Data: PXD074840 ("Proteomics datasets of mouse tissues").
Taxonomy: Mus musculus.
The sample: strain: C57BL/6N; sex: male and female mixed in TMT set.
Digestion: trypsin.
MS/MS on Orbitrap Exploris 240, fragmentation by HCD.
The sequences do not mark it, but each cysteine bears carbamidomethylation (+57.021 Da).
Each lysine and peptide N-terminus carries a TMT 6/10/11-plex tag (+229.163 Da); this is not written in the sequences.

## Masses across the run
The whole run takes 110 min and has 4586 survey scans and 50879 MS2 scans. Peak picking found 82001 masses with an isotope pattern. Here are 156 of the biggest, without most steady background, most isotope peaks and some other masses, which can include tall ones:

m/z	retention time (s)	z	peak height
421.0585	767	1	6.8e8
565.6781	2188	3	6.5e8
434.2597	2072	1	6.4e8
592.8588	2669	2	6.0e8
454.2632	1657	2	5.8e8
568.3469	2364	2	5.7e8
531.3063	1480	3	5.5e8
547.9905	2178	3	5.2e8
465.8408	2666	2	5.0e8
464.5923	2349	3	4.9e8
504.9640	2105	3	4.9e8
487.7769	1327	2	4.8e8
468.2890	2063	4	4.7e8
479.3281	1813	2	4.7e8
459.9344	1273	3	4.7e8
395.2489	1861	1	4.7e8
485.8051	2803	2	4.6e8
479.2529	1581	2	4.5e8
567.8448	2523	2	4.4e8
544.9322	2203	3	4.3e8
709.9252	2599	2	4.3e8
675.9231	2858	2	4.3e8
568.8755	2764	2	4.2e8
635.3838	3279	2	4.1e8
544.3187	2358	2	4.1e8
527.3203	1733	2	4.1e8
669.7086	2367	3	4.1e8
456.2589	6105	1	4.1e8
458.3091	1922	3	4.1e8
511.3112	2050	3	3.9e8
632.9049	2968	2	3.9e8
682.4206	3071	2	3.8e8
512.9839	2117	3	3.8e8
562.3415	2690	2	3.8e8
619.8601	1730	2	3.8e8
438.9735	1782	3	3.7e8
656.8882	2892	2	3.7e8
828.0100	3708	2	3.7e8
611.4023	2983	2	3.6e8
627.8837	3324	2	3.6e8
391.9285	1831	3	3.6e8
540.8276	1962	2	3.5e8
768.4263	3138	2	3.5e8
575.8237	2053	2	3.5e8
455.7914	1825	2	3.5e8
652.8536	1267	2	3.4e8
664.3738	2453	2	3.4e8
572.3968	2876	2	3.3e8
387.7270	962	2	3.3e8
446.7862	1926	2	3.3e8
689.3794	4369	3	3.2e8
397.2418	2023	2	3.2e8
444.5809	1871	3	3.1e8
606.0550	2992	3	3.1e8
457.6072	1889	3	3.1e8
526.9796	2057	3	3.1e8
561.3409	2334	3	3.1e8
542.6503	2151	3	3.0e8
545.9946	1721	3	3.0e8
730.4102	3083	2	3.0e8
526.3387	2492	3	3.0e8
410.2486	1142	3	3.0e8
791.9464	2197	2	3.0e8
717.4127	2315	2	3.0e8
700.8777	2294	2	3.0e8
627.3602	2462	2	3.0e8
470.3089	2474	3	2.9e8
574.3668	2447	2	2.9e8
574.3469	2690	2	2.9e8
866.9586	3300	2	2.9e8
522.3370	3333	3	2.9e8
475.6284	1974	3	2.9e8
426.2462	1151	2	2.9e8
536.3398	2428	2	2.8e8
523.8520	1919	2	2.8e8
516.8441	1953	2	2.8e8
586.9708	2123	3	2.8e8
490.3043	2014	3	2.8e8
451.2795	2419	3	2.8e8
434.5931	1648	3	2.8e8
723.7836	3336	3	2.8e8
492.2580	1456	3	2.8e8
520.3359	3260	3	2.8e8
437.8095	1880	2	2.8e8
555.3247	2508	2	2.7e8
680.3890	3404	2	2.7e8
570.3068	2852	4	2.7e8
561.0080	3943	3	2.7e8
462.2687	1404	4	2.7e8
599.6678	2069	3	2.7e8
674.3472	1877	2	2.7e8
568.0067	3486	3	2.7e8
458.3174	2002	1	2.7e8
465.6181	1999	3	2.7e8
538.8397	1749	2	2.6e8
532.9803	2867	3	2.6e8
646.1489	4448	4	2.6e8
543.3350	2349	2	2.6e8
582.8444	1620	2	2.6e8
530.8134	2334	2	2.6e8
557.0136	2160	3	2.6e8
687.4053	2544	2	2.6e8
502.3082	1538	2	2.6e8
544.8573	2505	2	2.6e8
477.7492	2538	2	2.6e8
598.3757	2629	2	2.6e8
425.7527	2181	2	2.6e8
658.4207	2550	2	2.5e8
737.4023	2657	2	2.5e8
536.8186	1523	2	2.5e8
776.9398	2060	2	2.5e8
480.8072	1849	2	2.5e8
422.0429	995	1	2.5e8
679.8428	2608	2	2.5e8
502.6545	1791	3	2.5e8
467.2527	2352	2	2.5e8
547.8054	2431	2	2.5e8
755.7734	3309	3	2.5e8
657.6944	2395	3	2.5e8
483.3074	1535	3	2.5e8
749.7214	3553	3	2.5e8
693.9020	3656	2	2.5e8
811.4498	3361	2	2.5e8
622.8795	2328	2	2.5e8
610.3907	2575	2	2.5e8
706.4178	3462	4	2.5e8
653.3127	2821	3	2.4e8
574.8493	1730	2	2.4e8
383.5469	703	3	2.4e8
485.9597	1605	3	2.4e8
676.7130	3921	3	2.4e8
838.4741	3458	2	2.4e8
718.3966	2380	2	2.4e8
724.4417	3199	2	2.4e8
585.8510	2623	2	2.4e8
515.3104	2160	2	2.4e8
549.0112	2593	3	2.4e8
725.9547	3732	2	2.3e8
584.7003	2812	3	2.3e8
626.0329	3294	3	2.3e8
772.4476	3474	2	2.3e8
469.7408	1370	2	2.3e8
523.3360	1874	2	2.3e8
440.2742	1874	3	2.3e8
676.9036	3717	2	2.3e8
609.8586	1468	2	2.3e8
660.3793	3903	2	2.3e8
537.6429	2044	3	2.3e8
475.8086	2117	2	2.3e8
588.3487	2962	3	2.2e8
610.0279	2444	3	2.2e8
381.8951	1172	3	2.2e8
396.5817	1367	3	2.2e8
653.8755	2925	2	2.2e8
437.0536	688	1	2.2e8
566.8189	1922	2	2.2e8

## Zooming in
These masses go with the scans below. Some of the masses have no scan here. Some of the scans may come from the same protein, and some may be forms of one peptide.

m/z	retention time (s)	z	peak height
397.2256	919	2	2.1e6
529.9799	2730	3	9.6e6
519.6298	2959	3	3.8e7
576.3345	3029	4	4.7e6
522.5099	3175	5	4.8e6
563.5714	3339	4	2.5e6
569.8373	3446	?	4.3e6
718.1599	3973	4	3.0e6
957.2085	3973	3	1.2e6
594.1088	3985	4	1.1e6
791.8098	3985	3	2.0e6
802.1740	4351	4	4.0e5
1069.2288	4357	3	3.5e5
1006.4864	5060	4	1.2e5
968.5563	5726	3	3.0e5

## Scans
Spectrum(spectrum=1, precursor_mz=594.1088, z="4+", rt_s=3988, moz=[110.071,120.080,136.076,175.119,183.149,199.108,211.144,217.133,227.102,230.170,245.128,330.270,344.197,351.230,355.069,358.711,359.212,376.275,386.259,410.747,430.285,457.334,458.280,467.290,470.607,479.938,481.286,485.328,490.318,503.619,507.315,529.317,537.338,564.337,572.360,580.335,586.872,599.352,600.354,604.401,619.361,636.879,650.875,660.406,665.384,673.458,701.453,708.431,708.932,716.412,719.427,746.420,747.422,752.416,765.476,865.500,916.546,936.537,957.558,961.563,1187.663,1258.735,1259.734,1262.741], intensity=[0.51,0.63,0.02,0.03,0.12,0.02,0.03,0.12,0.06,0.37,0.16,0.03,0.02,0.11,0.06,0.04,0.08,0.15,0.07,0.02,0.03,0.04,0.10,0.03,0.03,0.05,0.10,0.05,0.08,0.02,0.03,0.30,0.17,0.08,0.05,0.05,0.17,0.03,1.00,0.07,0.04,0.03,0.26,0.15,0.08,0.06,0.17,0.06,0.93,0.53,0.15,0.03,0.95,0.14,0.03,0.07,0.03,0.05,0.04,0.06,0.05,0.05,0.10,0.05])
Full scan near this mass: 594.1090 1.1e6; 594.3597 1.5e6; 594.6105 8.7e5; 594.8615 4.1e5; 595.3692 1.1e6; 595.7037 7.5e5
Annotation: 120.08 F immonium | 183.15 internal-PL-CO | 199.11 internal-PE-CO | 211.14 internal-PL | 217.13 internal-FP-CO | 227.10 internal-PE | 230.17 whole tag | 245.13 internal-FP | 344.20 internal-PFV | 358.71 y4 2+ | 359.21 b1 | 376.28 y1 | 430.29 a2 | 457.33 internal-VK | 458.28 b2 | 490.32 y2 | 529.32 b3 | 537.34 y5 2+ | 572.36 a4 | 586.87 y6 2+ | 600.35 b4 | 604.40 internal-FVK | 619.36 y3 | 660.41 y7 2+ | 701.45 internal-PFVK | 708.93 y8 2+ | 716.41 y4 | 719.43 a5 | 747.42 b5 | 765.48 y9 2+ | 957.56 b7
Top candidate: EVAAFPLPFVKPENK [confident, 99%]

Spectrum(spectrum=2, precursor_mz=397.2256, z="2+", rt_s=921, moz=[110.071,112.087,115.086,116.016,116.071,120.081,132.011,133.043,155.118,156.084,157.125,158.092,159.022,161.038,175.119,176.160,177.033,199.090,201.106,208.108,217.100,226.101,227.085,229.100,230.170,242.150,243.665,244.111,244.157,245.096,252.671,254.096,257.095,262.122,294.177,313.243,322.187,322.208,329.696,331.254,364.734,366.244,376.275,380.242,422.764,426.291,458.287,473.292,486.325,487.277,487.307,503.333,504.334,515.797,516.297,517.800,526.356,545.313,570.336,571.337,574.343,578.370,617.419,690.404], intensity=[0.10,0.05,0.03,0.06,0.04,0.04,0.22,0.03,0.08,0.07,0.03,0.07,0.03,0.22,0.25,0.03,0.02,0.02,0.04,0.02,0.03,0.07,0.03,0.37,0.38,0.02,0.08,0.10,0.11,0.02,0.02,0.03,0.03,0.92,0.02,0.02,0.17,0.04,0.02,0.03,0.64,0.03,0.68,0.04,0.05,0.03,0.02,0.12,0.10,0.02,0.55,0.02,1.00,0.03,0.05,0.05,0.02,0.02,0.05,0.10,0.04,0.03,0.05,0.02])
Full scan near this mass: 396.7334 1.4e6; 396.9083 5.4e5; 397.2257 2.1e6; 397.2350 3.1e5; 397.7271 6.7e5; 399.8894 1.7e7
Annotation: no assignments
Top candidate: no reliable match

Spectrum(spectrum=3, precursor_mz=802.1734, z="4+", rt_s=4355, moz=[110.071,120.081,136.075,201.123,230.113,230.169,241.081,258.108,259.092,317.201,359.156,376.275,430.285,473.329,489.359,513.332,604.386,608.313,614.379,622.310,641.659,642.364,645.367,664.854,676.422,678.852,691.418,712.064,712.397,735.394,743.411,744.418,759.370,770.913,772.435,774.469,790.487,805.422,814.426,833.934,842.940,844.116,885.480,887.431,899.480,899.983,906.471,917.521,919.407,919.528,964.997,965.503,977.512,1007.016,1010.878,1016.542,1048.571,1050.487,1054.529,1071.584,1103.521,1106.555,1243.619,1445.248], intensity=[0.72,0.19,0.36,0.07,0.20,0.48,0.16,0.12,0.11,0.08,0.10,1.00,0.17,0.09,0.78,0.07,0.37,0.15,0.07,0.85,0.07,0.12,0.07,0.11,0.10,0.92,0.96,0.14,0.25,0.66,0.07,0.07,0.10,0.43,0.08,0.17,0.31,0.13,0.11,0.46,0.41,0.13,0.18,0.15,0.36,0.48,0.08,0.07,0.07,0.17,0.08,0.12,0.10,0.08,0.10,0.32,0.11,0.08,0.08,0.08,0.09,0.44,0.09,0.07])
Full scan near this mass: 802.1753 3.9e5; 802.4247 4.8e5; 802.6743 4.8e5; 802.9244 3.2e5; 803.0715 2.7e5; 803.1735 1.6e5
Annotation: 110.07 H immonium | 136.08 Y immonium | 230.11 internal-TQ | 230.17 whole tag | 241.08 internal-EE-H2O | 258.11 internal-QE | 259.09 internal-EE | 317.20 b1 | 359.16 internal-TQE | 376.28 y1 | 430.29 b2 | 489.36 y2 | 604.39 y3 | 622.31 b9 2+ | 642.36 b4 | 678.85 b10 2+ | 691.42 y4 | 735.39 b11 2+ | 743.41 b5 | 770.91 b12 2+ | 790.49 y5 | 805.42 b13-H2O 2+ | 814.43 b13 2+ | 833.93 b14-H2O 2+ | 842.94 b14 2+ | 899.48 b15 2+ | 899.98 b15 2+ isotope | 906.47 b6 | 919.53 y6 | 965.00 b16 2+ | 965.50 b16 2+ isotope | 977.51 b7 | 1048.57 y7 | 1106.56 b8 | 1243.62 b9 | 1445.25 y24 2+
Top candidate: SIPDTYAEHLIASGLMTQEEVSDIK [confident, 99%]

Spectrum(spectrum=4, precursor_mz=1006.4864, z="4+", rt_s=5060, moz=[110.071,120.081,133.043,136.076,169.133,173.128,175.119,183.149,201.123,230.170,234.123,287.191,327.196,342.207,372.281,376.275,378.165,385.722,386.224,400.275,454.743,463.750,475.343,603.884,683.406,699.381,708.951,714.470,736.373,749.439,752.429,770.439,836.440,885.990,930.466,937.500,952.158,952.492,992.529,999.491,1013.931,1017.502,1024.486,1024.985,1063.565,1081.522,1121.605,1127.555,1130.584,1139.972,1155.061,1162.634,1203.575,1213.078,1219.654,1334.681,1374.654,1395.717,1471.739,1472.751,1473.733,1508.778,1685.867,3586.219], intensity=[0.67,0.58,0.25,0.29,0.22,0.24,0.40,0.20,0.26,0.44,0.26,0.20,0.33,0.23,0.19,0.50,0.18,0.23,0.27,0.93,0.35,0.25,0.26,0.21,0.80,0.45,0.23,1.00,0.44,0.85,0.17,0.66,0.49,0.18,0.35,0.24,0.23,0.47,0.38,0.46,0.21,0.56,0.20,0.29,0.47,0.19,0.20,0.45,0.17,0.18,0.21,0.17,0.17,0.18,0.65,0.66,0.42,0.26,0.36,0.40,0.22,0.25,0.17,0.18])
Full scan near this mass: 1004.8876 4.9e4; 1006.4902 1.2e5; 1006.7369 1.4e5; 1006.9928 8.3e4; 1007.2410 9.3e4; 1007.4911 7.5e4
Annotation: 110.07 H immonium | 120.08 F immonium | 133.04 C(cam) immonium | 136.08 Y immonium | 173.13 internal-SI-CO | 175.12 y1 | 201.12 internal-SI | 230.17 whole tag | 287.19 b1 | 372.28 a2 | 400.28 b2 | 683.41 b4 | 699.38 y5 | 736.37 y13 2+ | 752.43 b5-H2O | 770.44 b5 | 836.44 y6 | 930.47 b6 | 992.53 y8 | 999.49 b7-H2O | 1017.50 b7 | 1024.49 y18 2+ | 1024.99 y18 2+ isotope | 1063.57 y9 | 1130.58 b8 | 1162.63 y10 | 1219.65 y11 | 1334.68 y12 | 1374.65 b10 | 1471.74 y13 | 1472.75 y13 isotope | 1473.73 b11 | 1685.87 y15
Top candidate: GLPWSCSIEDVQNFLSDCTIHDGVAGVHFIYTR [confident, 99%]

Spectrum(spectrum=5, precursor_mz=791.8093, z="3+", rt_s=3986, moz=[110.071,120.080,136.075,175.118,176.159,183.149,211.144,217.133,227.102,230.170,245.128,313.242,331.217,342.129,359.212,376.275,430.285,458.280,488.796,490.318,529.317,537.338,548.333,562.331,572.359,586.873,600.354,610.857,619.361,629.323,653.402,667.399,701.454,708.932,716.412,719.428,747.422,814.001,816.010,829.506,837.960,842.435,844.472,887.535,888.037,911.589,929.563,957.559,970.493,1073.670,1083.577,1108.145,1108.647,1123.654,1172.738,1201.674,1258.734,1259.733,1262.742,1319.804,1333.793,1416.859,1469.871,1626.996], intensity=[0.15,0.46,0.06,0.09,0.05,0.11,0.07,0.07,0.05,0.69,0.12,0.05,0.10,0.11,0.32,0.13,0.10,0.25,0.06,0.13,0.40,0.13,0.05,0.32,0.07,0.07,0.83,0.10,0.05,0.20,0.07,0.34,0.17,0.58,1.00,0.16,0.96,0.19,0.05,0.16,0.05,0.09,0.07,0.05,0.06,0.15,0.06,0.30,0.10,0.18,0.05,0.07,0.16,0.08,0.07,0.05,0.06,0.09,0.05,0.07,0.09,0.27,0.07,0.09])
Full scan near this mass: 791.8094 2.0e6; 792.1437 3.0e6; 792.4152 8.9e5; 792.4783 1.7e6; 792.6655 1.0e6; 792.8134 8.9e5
Same neutral mass as scan 1, in a different charge state and at about the same time. Shared peaks include scan 1's b7, y1, y2, y3, y4, y5 2+, y6 2+ and y8 2+.
Annotation: 120.08 F immonium | 183.15 internal-PL-CO | 211.14 internal-PL | 217.13 internal-FP-CO | 227.10 internal-PE | 230.17 whole tag | 245.13 internal-FP | 331.22 a1 | 359.21 b1 | 376.28 y1 | 430.29 a2 | 458.28 b2 | 490.32 y2 | 529.32 b3 | 537.34 y5 2+ | 572.36 a4 | 586.87 y6 2+ | 600.35 b4 | 619.36 y3 | 701.45 internal-PFVK | 708.93 y8 2+ | 716.41 y4 | 719.43 a5 | 747.42 b5 | 814.00 y10 2+ | 829.51 b11 2+ | 844.47 b6 | 887.54 y11 2+ | 888.04 y11 2+ isotope | 911.59 internal-PLPFVK | 929.56 a7 | 957.56 b7 | 1073.67 y5 | 1172.74 y6 | 1201.67 b9 | 1319.80 y7 | 1416.86 y8 | 1627.00 y10
Top candidate: EVAAFPLPFVKPENK [confident, 99%]

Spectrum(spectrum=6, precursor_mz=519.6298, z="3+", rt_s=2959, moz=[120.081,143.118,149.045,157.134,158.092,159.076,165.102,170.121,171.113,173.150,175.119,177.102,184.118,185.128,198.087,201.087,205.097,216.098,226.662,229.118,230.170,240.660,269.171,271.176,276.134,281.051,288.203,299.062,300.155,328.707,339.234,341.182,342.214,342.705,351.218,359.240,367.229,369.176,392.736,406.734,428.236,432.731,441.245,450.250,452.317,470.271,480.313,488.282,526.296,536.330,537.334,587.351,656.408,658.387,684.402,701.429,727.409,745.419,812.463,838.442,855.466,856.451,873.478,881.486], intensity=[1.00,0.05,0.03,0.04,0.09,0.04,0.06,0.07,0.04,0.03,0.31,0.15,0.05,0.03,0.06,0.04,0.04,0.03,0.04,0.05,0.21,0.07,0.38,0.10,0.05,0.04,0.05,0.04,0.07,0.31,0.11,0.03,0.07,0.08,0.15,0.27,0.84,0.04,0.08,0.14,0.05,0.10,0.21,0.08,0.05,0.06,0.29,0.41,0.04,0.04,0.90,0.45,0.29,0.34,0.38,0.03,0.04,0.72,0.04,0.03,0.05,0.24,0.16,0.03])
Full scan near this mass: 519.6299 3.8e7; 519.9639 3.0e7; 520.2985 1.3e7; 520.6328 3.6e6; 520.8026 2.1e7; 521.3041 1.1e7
Annotation: 120.08 F immonium | 143.12 internal-LG-CO | 157.13 internal-AL-CO | 158.09 y1-NH3 | 159.08 internal-SA | 171.11 internal-LG | 175.12 y1 | 177.10 internal-GF-CO | 184.12 b1 2+ | 185.13 internal-AL | 198.09 internal-QS-H2O | 201.09 internal-EA | 205.10 internal-GF | 216.10 internal-QS | 229.12 internal-VE | 230.17 whole tag | 240.66 b2 2+ | 269.17 b3 2+ | 271.18 y2-NH3 | 276.13 internal-FQ | 288.20 y2 | 300.16 internal-AVE | 339.23 a1 | 342.21 y3-NH3 | 342.71 b4 2+ | 359.24 y3 | 367.23 b1 | 406.73 b5 2+ | 428.24 y8-H2O 2+ | 441.25 b6-H2O 2+ | 450.25 b6 2+ | 452.32 a2 | 470.27 y4-H2O | 480.31 b2 | 488.28 y4 | 526.30 b8-H2O 2+ | 537.33 b3 | 587.35 y5 | 656.41 a4 | 658.39 y6 | 684.40 b4 | 727.41 y7-H2O | 745.42 y7 | 812.46 b5 | 855.47 y8-H2O | 856.45 y8-NH3 | 873.48 y8 | 881.49 b6-H2O
Top candidate: HLGFQSAVEALR [confident, 99%]

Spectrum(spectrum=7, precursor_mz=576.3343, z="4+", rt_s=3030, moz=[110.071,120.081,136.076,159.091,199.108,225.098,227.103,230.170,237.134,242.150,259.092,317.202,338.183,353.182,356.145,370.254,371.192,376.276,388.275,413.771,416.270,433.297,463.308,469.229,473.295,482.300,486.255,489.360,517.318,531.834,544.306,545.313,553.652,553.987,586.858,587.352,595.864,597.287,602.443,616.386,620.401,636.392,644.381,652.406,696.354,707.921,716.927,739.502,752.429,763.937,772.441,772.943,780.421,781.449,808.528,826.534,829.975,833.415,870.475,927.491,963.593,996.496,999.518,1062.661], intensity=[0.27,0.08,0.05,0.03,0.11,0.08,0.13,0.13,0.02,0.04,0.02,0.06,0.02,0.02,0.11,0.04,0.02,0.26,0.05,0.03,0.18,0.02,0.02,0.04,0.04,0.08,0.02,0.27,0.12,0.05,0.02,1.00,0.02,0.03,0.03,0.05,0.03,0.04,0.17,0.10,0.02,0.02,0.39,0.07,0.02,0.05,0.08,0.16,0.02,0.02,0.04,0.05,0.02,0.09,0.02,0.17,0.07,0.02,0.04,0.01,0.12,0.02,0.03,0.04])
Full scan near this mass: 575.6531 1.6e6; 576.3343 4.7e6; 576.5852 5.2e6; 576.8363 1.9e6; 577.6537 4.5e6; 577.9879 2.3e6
Annotation: 110.07 H immonium | 199.11 internal-PE-CO | 225.10 internal-HS | 227.10 internal-PE | 230.17 whole tag | 237.13 internal-VH | 242.15 internal-LQ | 259.09 internal-EE | 317.20 b1 | 338.18 internal-SHL | 353.18 internal-ELQ-H2O | 356.15 internal-PEE | 370.25 y4 2+ | 371.19 internal-ELQ | 376.28 y1 | 388.28 a2 | 413.77 y5 2+ | 416.27 b2 | 469.23 internal-PEEL | 473.30 y6-H2O 2+ | 482.30 y6 2+ | 489.36 y2 | 517.32 a3 | 531.83 y7 2+ | 545.31 b3 | 553.65 y12 3+ | 553.99 y12 3+ isotope | 586.86 y8-H2O 2+ | 587.35 y8-NH3 2+ | 595.86 y8 2+ | 597.29 internal-PEELQ | 602.44 y3 | 616.39 a4 | 644.38 b4 | 652.41 y9 2+ | 696.35 internal-PEELQV | 707.92 y10-H2O 2+ | 716.93 y10 2+ | 739.50 y4 | 772.44 y11-H2O 2+ | 772.94 y11-H2O 2+ isotope | 781.45 y11 2+ | 808.53 y5-H2O | 826.53 y5 | 829.98 y12 2+ | 870.48 b6 | 963.59 y6 | 999.52 b7 | 1062.66 y7
Top candidate: SVEVPEELQVHSHLLK [confident, 99%]

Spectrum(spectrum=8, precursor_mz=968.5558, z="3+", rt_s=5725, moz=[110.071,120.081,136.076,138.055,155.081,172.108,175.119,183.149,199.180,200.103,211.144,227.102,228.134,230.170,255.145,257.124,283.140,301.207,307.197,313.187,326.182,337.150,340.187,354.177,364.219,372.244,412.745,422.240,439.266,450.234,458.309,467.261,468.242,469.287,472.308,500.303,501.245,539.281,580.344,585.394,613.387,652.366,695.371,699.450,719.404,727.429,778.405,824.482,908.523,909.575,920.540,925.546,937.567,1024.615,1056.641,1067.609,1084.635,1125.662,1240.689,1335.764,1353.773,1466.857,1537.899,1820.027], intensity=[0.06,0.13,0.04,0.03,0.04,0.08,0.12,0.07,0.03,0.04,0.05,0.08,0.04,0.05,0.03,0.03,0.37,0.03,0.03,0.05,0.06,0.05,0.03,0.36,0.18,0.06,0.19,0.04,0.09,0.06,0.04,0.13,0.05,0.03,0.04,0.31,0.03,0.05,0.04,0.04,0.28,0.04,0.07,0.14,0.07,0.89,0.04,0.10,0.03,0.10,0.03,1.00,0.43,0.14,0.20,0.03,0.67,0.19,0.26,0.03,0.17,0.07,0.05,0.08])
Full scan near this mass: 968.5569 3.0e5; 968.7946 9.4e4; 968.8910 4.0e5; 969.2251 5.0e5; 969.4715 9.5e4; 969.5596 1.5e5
Annotation: 120.08 F immonium | 155.08 internal-PG | 172.11 internal-AQ-CO | 175.12 y1 | 183.15 internal-PL-CO | 200.10 internal-AQ | 211.14 internal-PL | 227.10 internal-PE | 228.13 internal-IN | 230.17 whole tag | 257.12 internal-GQA | 283.14 internal-PGQ | 301.21 b1 | 313.19 internal-AQI | 340.19 internal-PEI | 354.18 internal-PGQA | 372.24 b2 | 458.31 y4 | 467.26 internal-PGQAL | 468.24 internal-PEIQ | 472.31 a3 | 500.30 b3 | 539.28 internal-PEIQA | 580.34 internal-PGQALL | 585.39 a4 | 613.39 b4 | 652.37 internal-PEIQAL | 699.45 y6 | 727.43 b5 | 824.48 b6 | 908.52 y8-NH3 | 909.58 a7 | 920.54 b7-NH3 | 925.55 y8 | 937.57 b7 | 1024.62 y9 | 1056.64 a8 | 1067.61 b8-NH3 | 1084.64 b8 | 1125.66 y10 | 1240.69 y11 | 1335.76 y12-H2O | 1353.77 y12 | 1466.86 y13 | 1537.90 y14 | 1820.03 y17
Top candidate: AAQINPLFPGQALLDTVPEIQALVR [confident, 99%]

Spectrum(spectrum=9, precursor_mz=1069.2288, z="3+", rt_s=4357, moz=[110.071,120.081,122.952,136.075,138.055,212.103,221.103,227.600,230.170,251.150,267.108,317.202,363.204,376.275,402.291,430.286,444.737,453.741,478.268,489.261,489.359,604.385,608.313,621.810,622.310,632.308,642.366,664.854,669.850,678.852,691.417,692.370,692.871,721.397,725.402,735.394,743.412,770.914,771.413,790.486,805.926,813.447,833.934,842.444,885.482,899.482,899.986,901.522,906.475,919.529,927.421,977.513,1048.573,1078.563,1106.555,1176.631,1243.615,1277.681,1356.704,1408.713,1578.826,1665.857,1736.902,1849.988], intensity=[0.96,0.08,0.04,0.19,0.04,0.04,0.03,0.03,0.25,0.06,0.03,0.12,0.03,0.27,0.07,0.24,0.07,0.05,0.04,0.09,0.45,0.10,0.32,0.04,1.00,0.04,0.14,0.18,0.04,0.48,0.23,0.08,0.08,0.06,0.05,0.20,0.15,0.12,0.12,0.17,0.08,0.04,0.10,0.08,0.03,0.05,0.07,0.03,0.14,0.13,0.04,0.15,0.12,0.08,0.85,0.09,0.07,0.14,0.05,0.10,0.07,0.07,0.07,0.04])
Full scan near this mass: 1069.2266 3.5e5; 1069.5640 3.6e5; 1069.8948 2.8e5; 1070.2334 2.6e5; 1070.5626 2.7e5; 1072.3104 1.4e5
Same neutral mass as scan 3, at another charge and at about the same time. Recurring here: that scan's b15 2+, y1, y2, y3, y4, y5, y6 and y7.
Annotation: 110.07 H immonium | 136.08 Y immonium | 230.17 whole tag | 251.15 internal-HL | 267.11 internal-EH | 317.20 b1 | 376.28 y1 | 402.29 a2 | 430.29 b2 | 489.36 y2 | 604.39 y3 | 622.31 b9 2+ | 642.37 b4 | 669.85 b10-H2O 2+ | 678.85 b10 2+ | 691.42 y4 | 725.40 b5-H2O | 735.39 b11 2+ | 743.41 b5 | 770.91 b12 2+ | 771.41 b12 2+ isotope | 790.49 y5 | 833.93 b14-H2O 2+ | 899.48 b15 2+ | 899.99 b15 2+ isotope | 901.52 y6-H2O | 906.48 b6 | 919.53 y6 | 977.51 b7 | 1048.57 y7 | 1078.56 a8 | 1106.56 b8 | 1176.63 y8 | 1243.62 b9 | 1277.68 y9 | 1356.70 b10 | 1408.71 y10 | 1578.83 y12 | 1665.86 y13 | 1736.90 y14 | 1849.99 y15
Top candidate: SIPDTYAEHLIASGLMTQEEVSDIK [confident, 99%]

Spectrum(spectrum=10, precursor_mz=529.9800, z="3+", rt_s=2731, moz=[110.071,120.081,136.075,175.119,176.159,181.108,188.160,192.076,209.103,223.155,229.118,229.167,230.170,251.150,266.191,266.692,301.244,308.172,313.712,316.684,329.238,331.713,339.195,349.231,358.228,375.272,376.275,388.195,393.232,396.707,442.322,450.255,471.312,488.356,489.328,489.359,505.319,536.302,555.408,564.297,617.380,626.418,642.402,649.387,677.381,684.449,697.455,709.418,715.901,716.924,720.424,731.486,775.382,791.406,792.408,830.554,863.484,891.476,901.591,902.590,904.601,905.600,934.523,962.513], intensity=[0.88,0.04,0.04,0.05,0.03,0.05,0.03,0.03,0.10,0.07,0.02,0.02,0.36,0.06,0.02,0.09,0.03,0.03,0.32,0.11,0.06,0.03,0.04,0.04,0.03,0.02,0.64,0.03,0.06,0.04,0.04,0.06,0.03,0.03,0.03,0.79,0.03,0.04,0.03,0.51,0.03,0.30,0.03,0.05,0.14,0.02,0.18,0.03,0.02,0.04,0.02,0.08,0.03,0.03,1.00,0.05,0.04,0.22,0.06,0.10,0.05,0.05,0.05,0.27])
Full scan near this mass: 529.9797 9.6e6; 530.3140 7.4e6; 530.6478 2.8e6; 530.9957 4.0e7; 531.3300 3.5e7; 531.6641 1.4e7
Annotation: 110.07 H immonium | 136.08 Y immonium | 181.11 internal-AH-CO | 209.10 internal-AH | 223.16 internal-HL-CO | 229.12 internal-ID | 230.17 whole tag | 251.15 internal-HL | 308.17 internal-VAH | 313.71 y3 2+ | 349.23 y4 2+ | 376.28 y1 | 393.23 b1 | 450.26 b2 | 489.36 y2 | 536.30 a3 | 564.30 b3 | 626.42 y3 | 649.39 a4 | 677.38 b4 | 697.46 y4 | 775.38 b5-NH3 | 792.41 b5 | 863.48 a6 | 891.48 b6 | 934.52 a7 | 962.51 b7
Top candidate: YGNIDVAHLK [confident, 99%]

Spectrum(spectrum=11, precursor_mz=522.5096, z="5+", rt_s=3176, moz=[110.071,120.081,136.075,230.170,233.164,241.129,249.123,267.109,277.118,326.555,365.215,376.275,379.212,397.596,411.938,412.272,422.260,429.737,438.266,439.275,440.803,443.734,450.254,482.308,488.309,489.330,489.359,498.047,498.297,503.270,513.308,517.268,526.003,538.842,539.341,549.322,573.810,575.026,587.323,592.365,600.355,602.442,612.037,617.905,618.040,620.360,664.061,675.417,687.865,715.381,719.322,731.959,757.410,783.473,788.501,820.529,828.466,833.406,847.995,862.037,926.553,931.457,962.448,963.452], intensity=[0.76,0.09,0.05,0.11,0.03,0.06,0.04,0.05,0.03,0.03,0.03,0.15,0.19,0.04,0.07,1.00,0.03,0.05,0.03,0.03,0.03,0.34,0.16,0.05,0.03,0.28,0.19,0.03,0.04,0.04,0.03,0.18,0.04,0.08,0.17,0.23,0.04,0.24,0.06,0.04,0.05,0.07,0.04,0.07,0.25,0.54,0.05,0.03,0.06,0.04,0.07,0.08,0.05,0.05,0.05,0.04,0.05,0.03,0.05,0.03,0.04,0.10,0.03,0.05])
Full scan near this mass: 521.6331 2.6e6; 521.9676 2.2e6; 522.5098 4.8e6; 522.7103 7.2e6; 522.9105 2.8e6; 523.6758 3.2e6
Annotation: 110.07 H immonium | 120.08 F immonium | 136.08 Y immonium | 230.17 whole tag | 249.12 internal-EF-CO | 267.11 internal-HE | 277.12 internal-EF | 326.56 y4 3+ | 376.28 y1 | 379.21 b5 2+ | 412.27 y6 3+ | 422.26 a2 | 440.80 y3 2+ | 443.73 b6 2+ | 450.25 b2 | 488.31 y8 3+ | 489.33 y4 2+ | 517.27 b7 2+ | 526.00 y9 3+ | 549.32 b3 | 573.81 b8 2+ | 575.03 y10 3+ | 592.37 a4 | 617.91 y6 2+ | 618.04 y11 3+ | 620.36 b4 | 675.42 y7 2+ | 687.87 b10 2+ | 731.96 y8 2+ | 788.50 y9 2+ | 862.04 y10 2+ | 926.55 y11 2+
Top candidate: GYVAHEFILDTRPFKK [confident, 99%]

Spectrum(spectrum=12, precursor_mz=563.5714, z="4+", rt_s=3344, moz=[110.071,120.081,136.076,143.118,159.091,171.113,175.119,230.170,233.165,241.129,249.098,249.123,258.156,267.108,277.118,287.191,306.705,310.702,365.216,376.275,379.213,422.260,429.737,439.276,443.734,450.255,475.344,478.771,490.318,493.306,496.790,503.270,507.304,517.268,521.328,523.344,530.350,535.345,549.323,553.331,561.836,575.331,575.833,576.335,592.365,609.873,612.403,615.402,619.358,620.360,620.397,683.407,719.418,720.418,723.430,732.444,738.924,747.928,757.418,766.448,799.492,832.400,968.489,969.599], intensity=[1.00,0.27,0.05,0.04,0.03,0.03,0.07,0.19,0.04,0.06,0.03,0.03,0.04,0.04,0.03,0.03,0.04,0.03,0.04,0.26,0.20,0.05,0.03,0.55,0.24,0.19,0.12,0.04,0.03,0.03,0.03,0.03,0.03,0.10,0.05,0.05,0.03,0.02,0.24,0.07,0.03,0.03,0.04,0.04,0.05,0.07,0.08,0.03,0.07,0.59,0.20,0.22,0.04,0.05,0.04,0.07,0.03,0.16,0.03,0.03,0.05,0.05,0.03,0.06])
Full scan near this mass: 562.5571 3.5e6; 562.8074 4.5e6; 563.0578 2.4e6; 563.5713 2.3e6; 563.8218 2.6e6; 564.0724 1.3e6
Compared with scan 11, this peptide measures about 357.26 Da lighter. The peaks in common include scan 11's b2, b3, b4, b5 2+, b6 2+, b7 2+ and y1. Moved by the same mass, divided by the ion's charge: scan 11's y4 2+ to 310.70 (y3 2+ here), y6 2+ to 439.28 (y5 2+ here), y7 2+ to 496.79 (y6 2+ here), y8 2+ to 553.33 (y7 2+ here), y9 2+ to 609.87 (y8 2+ here).
Annotation: 110.07 H immonium | 120.08 F immonium | 136.08 Y immonium | 143.12 internal-VA-CO | 171.11 internal-VA | 230.17 whole tag | 249.10 internal-HE-H2O | 249.12 internal-EF-CO | 258.16 internal-TR | 267.11 internal-HE | 277.12 internal-EF | 287.19 b1 | 310.70 y3 2+ | 376.28 y1 | 379.21 b5 2+ | 422.26 a2 | 439.28 y5 2+ | 443.73 b6 2+ | 450.26 b2 | 496.79 y6 2+ | 517.27 b7 2+ | 521.33 a3 | 523.34 y2 | 549.32 b3 | 553.33 y7 2+ | 592.37 a4 | 609.87 y8 2+ | 620.36 b4 | 620.40 y3 | 683.41 y9 2+ | 738.92 y10-H2O 2+ | 747.93 y10 2+ | 757.42 b5
Top candidate: GYVAHEFILDTRPFK [confident, 99%]

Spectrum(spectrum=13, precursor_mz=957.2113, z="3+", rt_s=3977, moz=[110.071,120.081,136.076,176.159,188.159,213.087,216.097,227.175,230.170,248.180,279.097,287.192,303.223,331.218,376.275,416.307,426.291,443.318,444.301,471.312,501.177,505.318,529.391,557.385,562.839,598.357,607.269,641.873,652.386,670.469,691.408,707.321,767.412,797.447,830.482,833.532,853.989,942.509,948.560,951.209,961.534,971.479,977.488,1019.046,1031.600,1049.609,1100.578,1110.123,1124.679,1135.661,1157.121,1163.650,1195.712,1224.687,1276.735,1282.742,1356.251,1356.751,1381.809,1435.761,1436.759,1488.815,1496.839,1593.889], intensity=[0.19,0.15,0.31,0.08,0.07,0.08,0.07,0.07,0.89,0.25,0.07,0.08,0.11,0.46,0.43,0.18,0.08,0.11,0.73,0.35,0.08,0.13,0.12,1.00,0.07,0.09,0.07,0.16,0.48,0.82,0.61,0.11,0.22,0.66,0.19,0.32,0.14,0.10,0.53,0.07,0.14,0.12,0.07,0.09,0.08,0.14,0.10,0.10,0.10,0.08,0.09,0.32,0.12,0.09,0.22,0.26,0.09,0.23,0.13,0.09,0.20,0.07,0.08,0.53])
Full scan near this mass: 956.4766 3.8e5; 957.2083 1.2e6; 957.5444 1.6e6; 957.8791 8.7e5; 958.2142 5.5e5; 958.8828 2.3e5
Annotation: 120.08 F immonium | 136.08 Y immonium | 213.09 internal-PD | 216.10 internal-TN | 227.18 internal-II | 230.17 whole tag | 279.10 internal-YD | 303.22 a1 | 331.22 b1 | 376.28 y1 | 416.31 a2 | 426.29 b2-H2O | 444.30 b2 | 505.32 y2 | 529.39 a3 | 557.39 b3 | 562.84 y5 2+ | 598.36 y6 2+ | 641.87 y7 2+ | 652.39 y3 | 670.47 b4 | 691.41 y8 2+ | 767.41 y4 | 797.45 y10 2+ | 833.53 b5 | 853.99 y11 2+ | 948.56 b6 | 951.21 p-H2O 3+ | 961.53 y13 2+ | 1019.05 y14 2+ | 1031.60 b7-H2O | 1049.61 b7 | 1100.58 y15 2+ | 1124.68 y5 | 1135.66 a8 | 1157.12 y16 2+ | 1163.65 b8 | 1195.71 y6 | 1276.74 b9 | 1282.74 y7 | 1356.75 b10-NH3 | 1381.81 y8 | 1488.82 b11 | 1496.84 y9 | 1593.89 y10
Top candidate: TIILYDTNLPDVSAKDFEK [confident, 99%]

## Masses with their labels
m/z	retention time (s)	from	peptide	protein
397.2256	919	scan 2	no label	-
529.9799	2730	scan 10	YGNIDVAHLK	Gldc
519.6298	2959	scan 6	HLGFQSAVEALR	a variant or close relative of Khk
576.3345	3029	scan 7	SVEVPEELQVHSHLLK	Dhtkd1
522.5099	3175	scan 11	GYVAHEFILDTRPFKK	Gldc
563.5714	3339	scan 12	GYVAHEFILDTRPFK	Gldc
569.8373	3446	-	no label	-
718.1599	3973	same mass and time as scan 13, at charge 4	TIILYDTNLPDVSAKDFEK	Khk
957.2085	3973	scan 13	TIILYDTNLPDVSAKDFEK	Khk
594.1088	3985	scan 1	EVAAFPLPFVKPENK	Gldc
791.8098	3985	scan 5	EVAAFPLPFVKPENK	Gldc
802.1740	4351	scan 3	SIPDTYAEHLIASGLMTQEEVSDIK	Dhtkd1
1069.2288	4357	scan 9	SIPDTYAEHLIASGLMTQEEVSDIK	Dhtkd1
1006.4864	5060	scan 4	GLPWSCSIEDVQNFLSDCTIHDGVAGVHFIYTR	Hnrnpf
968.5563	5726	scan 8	AAQINPLFPGQALLDTVPEIQALVR	Dhtkd1

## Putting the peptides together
- Scans 1, 5, 10, 11 and 12: 4 peptides of Glycine dehydrogenase (decarboxylating), mitochondrial (Gldc, Q91W43). These scans cover residues 678-687, 862-877 and 972-986 of its 1025 residues.
- Scans 3, 7, 8 and 9: 3 peptides of 2-oxoadipate dehydrogenase complex component E1 (Dhtkd1, A2ATU0). These scans cover residues 71-95, 458-482 and 539-554 of its 921 residues.
- Scans 6 and 13: 2 peptides of Ketohexokinase (Khk, P97328) or of its close relatives.